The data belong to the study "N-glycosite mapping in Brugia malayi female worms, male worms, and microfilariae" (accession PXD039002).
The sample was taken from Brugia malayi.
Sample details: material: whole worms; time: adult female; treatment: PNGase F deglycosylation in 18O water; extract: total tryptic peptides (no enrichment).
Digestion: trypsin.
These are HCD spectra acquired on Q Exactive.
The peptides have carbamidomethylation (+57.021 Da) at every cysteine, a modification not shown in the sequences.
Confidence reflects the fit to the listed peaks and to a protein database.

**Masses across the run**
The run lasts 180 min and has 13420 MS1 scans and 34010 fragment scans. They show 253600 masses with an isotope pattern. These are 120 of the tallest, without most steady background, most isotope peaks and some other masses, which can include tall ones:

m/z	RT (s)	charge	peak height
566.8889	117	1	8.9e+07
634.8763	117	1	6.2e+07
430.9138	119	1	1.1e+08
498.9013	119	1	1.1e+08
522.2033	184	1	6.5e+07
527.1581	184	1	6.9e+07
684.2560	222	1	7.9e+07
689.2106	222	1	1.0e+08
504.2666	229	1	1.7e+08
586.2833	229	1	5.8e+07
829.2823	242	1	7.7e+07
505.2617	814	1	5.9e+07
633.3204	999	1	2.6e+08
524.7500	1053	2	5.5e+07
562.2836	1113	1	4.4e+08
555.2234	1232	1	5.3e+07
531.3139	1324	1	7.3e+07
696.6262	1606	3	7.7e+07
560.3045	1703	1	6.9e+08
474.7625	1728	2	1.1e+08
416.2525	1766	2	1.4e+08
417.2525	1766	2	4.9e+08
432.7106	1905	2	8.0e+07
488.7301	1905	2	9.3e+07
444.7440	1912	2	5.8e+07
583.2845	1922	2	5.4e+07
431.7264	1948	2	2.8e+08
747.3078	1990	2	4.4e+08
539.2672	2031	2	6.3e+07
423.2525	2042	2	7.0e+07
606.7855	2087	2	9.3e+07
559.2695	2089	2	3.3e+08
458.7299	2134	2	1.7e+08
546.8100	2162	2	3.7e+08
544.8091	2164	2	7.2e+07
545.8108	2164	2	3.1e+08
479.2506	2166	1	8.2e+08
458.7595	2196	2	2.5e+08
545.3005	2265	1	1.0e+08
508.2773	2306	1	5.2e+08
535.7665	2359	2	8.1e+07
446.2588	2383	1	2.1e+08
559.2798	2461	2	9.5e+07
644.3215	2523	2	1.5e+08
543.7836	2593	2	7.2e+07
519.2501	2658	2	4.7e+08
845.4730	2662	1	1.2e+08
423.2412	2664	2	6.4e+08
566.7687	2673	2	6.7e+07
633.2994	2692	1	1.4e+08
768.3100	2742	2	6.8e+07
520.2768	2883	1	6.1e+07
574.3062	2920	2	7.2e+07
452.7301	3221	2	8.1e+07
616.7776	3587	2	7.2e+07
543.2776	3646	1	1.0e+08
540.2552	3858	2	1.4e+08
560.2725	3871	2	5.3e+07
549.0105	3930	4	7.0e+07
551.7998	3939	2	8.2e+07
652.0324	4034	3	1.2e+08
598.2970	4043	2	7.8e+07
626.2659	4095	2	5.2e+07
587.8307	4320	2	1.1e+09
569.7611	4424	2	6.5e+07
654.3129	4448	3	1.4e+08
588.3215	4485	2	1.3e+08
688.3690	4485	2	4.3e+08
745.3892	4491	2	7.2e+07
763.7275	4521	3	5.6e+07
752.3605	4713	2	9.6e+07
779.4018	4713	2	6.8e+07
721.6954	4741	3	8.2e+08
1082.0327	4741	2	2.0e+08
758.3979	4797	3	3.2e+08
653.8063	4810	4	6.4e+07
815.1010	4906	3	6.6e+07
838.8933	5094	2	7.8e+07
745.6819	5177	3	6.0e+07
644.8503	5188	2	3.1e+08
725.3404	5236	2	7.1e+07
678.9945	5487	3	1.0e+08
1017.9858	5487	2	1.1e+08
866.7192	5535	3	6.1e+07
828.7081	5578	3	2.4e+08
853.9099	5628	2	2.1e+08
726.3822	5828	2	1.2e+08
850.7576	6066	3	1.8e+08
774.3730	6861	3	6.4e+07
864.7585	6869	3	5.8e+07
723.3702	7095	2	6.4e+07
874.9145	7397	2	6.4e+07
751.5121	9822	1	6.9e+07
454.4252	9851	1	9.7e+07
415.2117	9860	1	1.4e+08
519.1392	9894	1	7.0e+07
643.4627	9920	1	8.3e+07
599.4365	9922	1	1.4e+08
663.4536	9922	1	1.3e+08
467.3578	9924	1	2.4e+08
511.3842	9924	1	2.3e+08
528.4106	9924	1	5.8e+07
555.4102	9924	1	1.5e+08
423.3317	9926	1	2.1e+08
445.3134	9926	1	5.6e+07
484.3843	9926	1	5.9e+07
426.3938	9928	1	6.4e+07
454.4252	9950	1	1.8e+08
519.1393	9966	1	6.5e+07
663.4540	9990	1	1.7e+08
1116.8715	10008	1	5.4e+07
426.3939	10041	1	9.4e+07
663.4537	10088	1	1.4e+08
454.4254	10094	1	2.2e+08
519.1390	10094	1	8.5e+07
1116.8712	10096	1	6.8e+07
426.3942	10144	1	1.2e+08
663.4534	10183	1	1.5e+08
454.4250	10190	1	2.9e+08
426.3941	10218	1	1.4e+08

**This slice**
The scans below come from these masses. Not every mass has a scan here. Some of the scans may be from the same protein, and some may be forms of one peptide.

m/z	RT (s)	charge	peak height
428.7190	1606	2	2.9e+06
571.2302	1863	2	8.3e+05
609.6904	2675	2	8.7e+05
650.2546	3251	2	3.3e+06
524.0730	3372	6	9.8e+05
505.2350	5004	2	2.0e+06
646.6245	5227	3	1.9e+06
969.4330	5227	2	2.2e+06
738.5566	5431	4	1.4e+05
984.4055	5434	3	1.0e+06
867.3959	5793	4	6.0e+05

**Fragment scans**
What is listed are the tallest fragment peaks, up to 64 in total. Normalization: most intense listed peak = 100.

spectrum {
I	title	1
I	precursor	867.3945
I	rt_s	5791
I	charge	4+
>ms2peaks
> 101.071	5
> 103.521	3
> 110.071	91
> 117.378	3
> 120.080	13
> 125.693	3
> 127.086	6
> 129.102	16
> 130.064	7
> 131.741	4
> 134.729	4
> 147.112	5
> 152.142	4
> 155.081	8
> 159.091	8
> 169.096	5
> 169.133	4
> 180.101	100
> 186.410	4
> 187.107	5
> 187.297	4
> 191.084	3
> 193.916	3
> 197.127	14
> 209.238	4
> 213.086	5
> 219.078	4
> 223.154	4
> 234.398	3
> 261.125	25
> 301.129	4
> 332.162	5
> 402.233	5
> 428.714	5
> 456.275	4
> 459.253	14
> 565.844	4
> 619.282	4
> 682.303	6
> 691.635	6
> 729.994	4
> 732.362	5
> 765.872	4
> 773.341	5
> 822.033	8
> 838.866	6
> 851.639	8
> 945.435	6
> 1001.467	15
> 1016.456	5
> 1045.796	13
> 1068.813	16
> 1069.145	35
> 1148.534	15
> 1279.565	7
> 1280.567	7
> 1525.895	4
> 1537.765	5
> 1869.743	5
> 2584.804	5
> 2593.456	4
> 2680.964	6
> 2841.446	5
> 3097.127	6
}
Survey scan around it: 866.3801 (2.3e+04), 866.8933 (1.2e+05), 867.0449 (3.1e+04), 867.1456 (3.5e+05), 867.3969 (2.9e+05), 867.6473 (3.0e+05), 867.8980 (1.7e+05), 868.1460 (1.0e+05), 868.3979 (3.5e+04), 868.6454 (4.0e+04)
Peak identities: y1 (147.112), y4 (402.233), y5 (459.253), y6 (619.282), y7 (732.362), y10 (1001.467), y11 (1148.534), y12 (1279.565), y27+++ (1016.456), y29+++ (1069.145), b2 (261.125), b3 (332.162), b15++ (838.866), b20+++ (773.341), y1-H2O (129.102), b2-CH4SO (197.127), internal-GP-CO (127.086), internal-GP (155.081), internal-M[Oxidation]A-CO (191.084), internal-PD (213.086), internal-M[Oxidation]A (219.078), internal-YH (301.129), imm H (110.071), imm F (120.080), y12 iso1 (1280.567)
Best candidate: LM[Oxidation]ASDVN[Deamidated]LEDFHGETPYHIMFGPDICGPGTK as its M+1 isotope 45% / LM[Oxidation]ASDVNLEDFHGETPYHIMFGPDICGPGTK as its M+2 isotope 40%
From: Calreticulin (bma-crt-1, A0A0J9XSV8)

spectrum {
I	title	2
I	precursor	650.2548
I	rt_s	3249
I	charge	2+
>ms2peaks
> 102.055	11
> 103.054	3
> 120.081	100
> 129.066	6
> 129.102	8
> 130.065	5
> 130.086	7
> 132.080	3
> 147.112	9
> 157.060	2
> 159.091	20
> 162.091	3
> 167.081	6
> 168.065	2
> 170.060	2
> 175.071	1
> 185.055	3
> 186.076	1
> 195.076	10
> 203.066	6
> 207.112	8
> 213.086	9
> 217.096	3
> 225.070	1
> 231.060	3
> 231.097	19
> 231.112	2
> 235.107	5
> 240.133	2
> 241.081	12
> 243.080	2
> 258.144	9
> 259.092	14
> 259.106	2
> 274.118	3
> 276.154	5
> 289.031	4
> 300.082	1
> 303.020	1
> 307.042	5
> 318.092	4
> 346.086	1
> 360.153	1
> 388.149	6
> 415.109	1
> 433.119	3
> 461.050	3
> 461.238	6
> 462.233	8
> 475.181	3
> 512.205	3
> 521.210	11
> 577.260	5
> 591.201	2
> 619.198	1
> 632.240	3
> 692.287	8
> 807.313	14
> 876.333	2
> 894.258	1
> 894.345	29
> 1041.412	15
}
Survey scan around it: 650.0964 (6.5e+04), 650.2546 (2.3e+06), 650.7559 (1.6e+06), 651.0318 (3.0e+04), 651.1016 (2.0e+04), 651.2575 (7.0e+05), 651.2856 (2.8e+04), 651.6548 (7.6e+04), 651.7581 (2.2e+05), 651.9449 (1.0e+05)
Peak identities: y1 (147.112), y2 (276.154), y3 (462.233), y4 (577.260), y5 (692.287), y6 (807.313), y7 (894.345), y8 (1041.412), y8++ (521.210), b2 (259.092), y1-H2O (129.102), y1-NH3 (130.086), y2-H2O (258.144), y7-H2O (876.333), y8-H2O++ (512.205), b2-H2O (241.081), b3-H2O (388.149), b4-H2O (475.181), a1 (102.055), a2 (231.097), internal-SD-CO (175.071), internal-SD-H2O (185.055), internal-SD (203.066), internal-FS-CO (207.112), internal-FS-H2O (217.096), internal-DD (231.060), internal-FS (235.107), internal-SDD-H2O (300.082), internal-SDD (318.092), internal-DDD (346.086), internal-SDDD (433.119), imm F (120.081), imm W (159.091)
Best candidate: EEFSDDDWEK 99%
From: Calreticulin (bma-crt-1, A0A0J9XSV8)

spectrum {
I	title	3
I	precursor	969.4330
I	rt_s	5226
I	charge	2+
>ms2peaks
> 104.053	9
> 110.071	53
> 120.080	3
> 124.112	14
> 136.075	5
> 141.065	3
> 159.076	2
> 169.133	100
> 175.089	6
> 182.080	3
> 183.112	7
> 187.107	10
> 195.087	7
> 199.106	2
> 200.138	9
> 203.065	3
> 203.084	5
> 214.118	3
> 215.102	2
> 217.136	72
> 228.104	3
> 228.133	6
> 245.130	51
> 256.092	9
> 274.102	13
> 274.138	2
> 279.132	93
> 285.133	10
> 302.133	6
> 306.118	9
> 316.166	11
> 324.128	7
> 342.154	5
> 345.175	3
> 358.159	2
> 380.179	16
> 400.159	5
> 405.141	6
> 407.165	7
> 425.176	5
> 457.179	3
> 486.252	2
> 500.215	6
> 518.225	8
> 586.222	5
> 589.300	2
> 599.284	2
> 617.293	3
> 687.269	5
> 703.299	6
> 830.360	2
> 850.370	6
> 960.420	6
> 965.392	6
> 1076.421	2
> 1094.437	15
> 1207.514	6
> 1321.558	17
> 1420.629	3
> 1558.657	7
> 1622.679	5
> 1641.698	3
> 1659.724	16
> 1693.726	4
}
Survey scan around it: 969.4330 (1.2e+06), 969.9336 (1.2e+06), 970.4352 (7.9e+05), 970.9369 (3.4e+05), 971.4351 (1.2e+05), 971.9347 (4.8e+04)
Peak identities: y1 (182.080), y2 (279.132), y3 (380.179), y6 (703.299), y7 (850.370), y8 (965.392), y9 (1094.437), y10 (1207.514), y11 (1321.558), y12 (1420.629), y14 (1622.679), y15 (1693.726), b2 (245.130), b3 (316.166), b5 (518.225), b6 (617.293), b14 (1558.657), b15 (1659.724), b15++ (830.360), y9-H2O (1076.421), b5-H2O (500.215), b6-H2O (599.284), b15-H2O (1641.698), a2 (217.136), a6 (589.300), p-H2O++ (960.420), internal-AS-H2O (141.065), internal-AS (159.076), internal-MA-CO (175.089), internal-DV-CO (187.107), internal-HG (195.087), internal-TP (199.106), internal-NL-CO (200.138), internal-SD (203.065), internal-MA (203.084), internal-VN (214.118), internal-DV (215.102), internal-NL (228.133), internal-ASD-H2O (256.092), internal-ASD (274.102), internal-FH (285.133), internal-SDV (302.133), internal-HGE-H2O (306.118), internal-HGE (324.128), internal-FHG (342.154), internal-LED (358.159), internal-DFH (400.159), internal-MASD (405.141), internal-HGET (425.176), internal-DFHG (457.179), imm M (104.053), imm H (110.071), imm F (120.080), imm Y (136.075)
Best candidate: LMASDVNLEDFHGETPY 99%
From: Calreticulin (bma-crt-1, A0A0J9XSV8)

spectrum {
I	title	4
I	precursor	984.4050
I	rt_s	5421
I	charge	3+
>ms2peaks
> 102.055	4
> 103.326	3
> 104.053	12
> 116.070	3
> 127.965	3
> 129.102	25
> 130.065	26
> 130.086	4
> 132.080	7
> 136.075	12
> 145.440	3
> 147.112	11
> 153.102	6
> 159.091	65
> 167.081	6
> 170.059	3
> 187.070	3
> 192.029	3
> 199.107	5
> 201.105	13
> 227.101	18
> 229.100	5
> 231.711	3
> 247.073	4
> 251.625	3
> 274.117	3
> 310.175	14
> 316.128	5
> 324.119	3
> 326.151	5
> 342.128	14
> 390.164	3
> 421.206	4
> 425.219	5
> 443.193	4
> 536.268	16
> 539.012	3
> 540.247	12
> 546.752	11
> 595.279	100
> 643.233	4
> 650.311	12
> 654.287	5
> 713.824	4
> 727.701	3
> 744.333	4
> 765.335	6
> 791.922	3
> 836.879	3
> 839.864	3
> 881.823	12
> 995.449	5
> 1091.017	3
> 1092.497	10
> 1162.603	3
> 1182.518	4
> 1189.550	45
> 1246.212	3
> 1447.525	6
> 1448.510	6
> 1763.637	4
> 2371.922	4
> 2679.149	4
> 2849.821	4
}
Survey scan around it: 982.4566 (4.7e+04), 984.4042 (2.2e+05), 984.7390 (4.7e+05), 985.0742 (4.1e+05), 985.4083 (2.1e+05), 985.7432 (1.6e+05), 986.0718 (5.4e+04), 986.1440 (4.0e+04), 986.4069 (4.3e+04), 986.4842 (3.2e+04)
Peak identities: y1 (147.112), y2 (310.175), y4 (536.268), y5 (650.311), y6 (765.335), y8 (995.449), y9 (1092.497), y9++ (546.752), y10 (1189.550), y10++ (595.279), b12 (1447.525), b14++ (881.823), y1-H2O (129.102), y1-NH3 (130.086), y3-H2O (421.206), b4-NH3++ (227.101), internal-GE (187.070), internal-PM-CO (201.105), internal-PM (229.100), internal-MD (247.073), internal-EW (316.128), internal-PED-H2O (324.119), internal-PPM (326.151), internal-PED (342.128), internal-PEY (390.164), internal-PPMV (425.219), internal-PMVD (443.193), internal-PPMVD (540.247), internal-PEDWD (643.233), internal-PPMVDN (654.287), imm E (102.055), imm M (104.053), imm Y (136.075), imm W (159.091)
Best candidate: KPEDWDDEMDGEWEPPMVDNPEYK 90%
From: Calreticulin (bma-crt-1, A0A0J9XSV8)

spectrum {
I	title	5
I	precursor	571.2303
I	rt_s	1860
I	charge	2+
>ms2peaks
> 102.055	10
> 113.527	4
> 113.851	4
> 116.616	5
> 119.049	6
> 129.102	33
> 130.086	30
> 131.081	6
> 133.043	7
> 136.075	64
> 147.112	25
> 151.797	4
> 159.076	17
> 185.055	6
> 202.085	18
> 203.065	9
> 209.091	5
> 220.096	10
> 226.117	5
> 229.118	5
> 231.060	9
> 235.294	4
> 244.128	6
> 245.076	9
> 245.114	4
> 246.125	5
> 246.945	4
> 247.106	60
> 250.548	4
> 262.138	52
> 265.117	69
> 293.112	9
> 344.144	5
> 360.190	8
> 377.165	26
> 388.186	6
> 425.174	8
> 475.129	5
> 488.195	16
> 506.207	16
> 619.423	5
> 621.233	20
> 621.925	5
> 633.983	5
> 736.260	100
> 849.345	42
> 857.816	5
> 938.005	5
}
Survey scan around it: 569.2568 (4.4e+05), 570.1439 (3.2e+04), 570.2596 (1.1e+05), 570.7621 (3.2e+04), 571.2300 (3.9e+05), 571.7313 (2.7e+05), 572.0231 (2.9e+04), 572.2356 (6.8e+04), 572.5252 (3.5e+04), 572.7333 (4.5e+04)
Peak identities: y1 (147.112), y2 (262.138), y3 (377.165), y4 (506.207), y5 (621.233), y6 (736.260), y7 (849.345), y7++ (425.174), b2 (293.112), y1-H2O (129.102), y1-NH3 (130.086), y2-H2O (244.128), y2-NH3 (245.114), y4-H2O (488.195), b3-H2O (388.186), a1 (102.055), a2 (265.117), internal-DD-CO (203.065), internal-ID (229.118), internal-DD (231.060), internal-DE (245.076), internal-IDD (344.144), internal-DDED (475.129), imm Y (136.075)
Best candidate: EYIDDEDDK 99%
From: Calreticulin (bma-crt-1, A0A0J9XSV8)

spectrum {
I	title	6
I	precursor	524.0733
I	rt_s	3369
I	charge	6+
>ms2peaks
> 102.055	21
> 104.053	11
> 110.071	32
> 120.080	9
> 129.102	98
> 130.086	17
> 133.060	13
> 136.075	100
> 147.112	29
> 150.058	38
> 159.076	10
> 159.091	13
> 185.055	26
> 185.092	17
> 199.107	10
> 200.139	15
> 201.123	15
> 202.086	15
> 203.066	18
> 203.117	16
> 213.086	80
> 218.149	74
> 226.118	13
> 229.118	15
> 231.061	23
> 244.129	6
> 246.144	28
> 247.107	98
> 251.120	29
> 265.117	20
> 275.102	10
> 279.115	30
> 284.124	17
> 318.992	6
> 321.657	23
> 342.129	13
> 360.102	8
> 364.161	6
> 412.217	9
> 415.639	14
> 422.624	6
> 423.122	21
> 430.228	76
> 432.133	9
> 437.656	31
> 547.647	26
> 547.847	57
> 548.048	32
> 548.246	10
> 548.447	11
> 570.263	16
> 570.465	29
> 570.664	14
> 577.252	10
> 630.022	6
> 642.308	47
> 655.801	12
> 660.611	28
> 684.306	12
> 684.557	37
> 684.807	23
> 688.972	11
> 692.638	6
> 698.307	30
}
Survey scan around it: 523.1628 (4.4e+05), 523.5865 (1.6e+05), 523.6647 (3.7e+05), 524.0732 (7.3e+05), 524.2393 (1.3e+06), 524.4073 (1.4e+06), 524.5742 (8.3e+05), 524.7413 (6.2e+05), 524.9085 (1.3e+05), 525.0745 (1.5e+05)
Peak identities: y1 (147.112), y2 (218.149), y4 (430.228), y6 (642.308), y6++ (321.657), y1-H2O (129.102), y1-NH3 (130.086), y2-H2O (200.139), y2-NH3 (201.123), y4-H2O (412.217), b2-H2O (275.102), a1 (102.055), a2 (265.117), internal-PDA (284.124), internal-PED (342.129), internal-DDE (360.102), internal-PEH (364.161), imm H (110.071), imm Y (136.075), imm W (159.091)
Best candidate: EYIDDEDDKKPEDWDKPEHIPDPDAK 60%
From: Calreticulin (bma-crt-1, A0A0J9XSV8), if the peptide is right

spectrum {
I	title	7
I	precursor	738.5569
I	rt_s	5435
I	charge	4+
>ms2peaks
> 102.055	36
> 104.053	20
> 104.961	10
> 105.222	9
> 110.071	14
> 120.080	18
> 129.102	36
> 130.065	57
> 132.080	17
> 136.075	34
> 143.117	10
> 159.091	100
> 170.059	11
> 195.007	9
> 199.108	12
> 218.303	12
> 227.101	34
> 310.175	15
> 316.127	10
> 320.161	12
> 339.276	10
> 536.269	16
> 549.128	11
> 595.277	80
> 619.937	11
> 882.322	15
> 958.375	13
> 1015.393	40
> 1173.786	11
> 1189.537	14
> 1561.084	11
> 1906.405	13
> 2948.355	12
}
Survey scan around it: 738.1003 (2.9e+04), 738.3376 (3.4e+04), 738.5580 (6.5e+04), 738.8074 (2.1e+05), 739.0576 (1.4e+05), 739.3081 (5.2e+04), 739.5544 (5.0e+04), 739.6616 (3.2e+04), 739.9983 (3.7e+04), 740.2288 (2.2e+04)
The same neutral mass as scan 4, in a different charge state and at about the same time. The peaks in common include that scan's y2, y4, y10 and y10++.
Peak identities: y2 (310.175), y4 (536.269), y10 (1189.537), y10++ (595.277), b8 (1015.393), y1-H2O (129.102), b4-NH3++ (227.101), internal-EW (316.127), imm E (102.055), imm M (104.053), imm Y (136.075), imm W (159.091)
Best candidate: KPEDWDDEMDGEWEPPMVDNPEYK 60%
From: Calreticulin (bma-crt-1, A0A0J9XSV8), if the peptide is right

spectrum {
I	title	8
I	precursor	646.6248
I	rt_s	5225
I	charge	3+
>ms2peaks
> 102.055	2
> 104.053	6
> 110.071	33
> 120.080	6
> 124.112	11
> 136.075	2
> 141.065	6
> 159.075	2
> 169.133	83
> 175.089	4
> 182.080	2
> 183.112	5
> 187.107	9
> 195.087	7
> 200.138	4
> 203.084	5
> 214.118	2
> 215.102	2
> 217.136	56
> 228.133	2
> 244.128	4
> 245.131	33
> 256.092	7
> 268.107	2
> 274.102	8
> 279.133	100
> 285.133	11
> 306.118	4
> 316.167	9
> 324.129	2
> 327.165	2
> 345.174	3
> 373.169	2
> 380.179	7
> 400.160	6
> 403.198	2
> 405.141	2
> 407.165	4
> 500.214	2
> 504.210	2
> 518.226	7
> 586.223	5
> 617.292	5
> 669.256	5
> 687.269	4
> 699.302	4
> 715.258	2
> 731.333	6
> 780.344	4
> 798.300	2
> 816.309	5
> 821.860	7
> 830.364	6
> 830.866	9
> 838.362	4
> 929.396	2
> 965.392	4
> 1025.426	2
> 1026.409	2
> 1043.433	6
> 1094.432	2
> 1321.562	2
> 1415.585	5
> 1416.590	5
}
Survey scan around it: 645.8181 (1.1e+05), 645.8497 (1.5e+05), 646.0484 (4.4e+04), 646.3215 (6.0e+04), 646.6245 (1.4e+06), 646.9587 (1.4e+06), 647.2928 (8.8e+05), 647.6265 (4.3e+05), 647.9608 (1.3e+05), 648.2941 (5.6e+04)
Same neutral mass as scan 3, in a different charge state and at about the same time. Recurring here: scan 3's b6, b15++, y1, y2, y3, y8, y9 and y11.
Peak identities: y1 (182.080), y2 (279.133), y3 (380.179), y8 (965.392), y9 (1094.432), y11 (1321.562), b2 (245.131), b3 (316.167), b4 (403.198), b5 (518.226), b6 (617.292), b7 (731.333), b15++ (830.364), y15-H2O++ (838.362), b5-H2O (500.214), b15-NH3++ (821.860), a2 (217.136), internal-AS-H2O (141.065), internal-AS (159.075), internal-MA-CO (175.089), internal-DV-CO (187.107), internal-HG (195.087), internal-NL-CO (200.138), internal-MA (203.084), internal-VN (214.118), internal-DV (215.102), internal-NL (228.133), internal-ASD-H2O (256.092), internal-ASD (274.102), internal-FH (285.133), internal-HGE-H2O (306.118), internal-HGE (324.129), internal-ASDV (373.169), internal-DFH (400.160), internal-MASD (405.141), imm E (102.055), imm M (104.053), imm H (110.071), imm F (120.080), imm Y (136.075), b15++ iso1 (830.866)
Best candidate: LMASDVNLEDFHGETPY 99%
From: Calreticulin (bma-crt-1, A0A0J9XSV8)

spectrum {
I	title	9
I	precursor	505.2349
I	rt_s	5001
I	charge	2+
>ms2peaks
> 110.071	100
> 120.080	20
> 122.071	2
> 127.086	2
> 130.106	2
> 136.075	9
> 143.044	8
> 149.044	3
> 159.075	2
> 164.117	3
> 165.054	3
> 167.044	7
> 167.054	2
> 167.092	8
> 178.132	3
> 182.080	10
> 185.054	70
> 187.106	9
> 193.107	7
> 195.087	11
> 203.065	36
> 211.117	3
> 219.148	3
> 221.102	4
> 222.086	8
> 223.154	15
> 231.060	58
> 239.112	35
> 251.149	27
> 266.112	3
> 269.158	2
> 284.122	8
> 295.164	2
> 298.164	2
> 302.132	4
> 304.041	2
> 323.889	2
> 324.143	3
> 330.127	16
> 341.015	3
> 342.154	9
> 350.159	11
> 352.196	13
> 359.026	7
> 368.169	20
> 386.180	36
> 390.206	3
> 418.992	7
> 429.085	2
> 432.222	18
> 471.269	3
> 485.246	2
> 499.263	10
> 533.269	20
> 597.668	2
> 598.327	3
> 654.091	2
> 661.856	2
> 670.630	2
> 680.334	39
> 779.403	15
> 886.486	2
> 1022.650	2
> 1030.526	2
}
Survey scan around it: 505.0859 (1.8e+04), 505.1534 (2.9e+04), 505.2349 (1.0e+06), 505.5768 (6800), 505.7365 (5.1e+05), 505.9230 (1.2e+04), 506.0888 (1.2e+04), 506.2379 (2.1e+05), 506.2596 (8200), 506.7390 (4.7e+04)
Peak identities: y1 (182.080), y2 (295.164), y3 (432.222), y4 (533.269), y5 (680.334), y6 (779.403), y6++ (390.206), b2 (231.060), b3 (330.127), a2 (203.065), a3 (302.132), internal-TH-CO (211.117), internal-TH-H2O (221.102), internal-HL-CO (223.154), internal-TH (239.112), internal-HL (251.149), internal-THL (352.196), internal-FTH-H2O (368.169), internal-FTH (386.180), internal-VFTH (485.246), internal-FTHL (499.263), imm H (110.071), imm F (120.080), imm Y (136.075)
Best candidate: DDVFTHLY 99%
From: Calreticulin (bma-crt-1, A0A0J9XSV8)

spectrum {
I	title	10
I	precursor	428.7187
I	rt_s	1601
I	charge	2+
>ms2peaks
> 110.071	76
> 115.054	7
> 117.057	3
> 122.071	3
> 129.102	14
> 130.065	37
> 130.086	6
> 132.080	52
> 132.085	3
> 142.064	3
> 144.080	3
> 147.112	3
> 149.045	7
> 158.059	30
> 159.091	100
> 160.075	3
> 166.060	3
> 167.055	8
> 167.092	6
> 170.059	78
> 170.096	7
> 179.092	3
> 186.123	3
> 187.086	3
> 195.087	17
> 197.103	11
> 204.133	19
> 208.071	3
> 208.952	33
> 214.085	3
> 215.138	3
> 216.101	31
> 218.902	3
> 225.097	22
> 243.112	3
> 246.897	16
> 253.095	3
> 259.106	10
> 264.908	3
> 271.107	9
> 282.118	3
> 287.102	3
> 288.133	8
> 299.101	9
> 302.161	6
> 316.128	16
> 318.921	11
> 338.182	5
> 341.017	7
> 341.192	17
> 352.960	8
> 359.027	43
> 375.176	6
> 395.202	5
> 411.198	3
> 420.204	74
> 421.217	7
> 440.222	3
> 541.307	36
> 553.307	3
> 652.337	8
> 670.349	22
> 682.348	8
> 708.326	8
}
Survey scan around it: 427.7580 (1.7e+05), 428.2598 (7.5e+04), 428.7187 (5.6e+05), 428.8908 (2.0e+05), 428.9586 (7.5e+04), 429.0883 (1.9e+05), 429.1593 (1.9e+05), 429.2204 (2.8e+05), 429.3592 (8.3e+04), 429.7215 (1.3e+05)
Peak identities: y1 (147.112), y2 (204.133), y3 (341.192), y5 (541.307), y6 (670.349), b2 (316.128), y1-H2O (129.102), y1-NH3 (130.086), y2-H2O (186.123), y6-H2O (652.337), b3-H2O (411.198), a2 (288.133), p-NH3++ (420.204), internal-HG-CO (167.092), internal-HG (195.087), internal-SH-CO (197.103), internal-SH (225.097), internal-SHG (282.118), internal-ISH (338.182), internal-ISHG (395.202), imm H (110.071), imm W (159.091)
Best candidate: WEISHGK 98%
From: Calreticulin (bma-crt-1, A0A0J9XSV8)

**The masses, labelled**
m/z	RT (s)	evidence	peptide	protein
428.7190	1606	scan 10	WEISHGK	bma-crt-1
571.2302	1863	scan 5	EYIDDEDDK	bma-crt-1
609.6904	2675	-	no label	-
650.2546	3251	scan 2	EEFSDDDWEK	bma-crt-1
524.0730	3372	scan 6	EYIDDEDDKKPEDWDKPEHIPDPDAK (uncertain)	bma-crt-1, if the peptide is right
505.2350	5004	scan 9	DDVFTHLY	bma-crt-1
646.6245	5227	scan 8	LMASDVNLEDFHGETPY	bma-crt-1
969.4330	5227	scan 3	LMASDVNLEDFHGETPY	bma-crt-1
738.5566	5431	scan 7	KPEDWDDEMDGEWEPPMVDNPEYK (uncertain)	bma-crt-1, if the peptide is right
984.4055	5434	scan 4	KPEDWDDEMDGEWEPPMVDNPEYK	bma-crt-1
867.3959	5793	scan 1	LM[Oxidation]ASDVN[Deamidated]LEDFHGETPYHIMFGPDICGPGTK as its M+1 isotope (uncertain)	bma-crt-1

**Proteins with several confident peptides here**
- Scans 1, 2, 3, 4, 5, 8, 9 and 10: 7 peptides of Calreticulin (bma-crt-1, A0A0J9XSV8). These scans cover residues 40-49, 63-69, 127-157, 180-187, 238-246 and 264-287 of its 421 residues. Scans 6 and 7 may belong here too.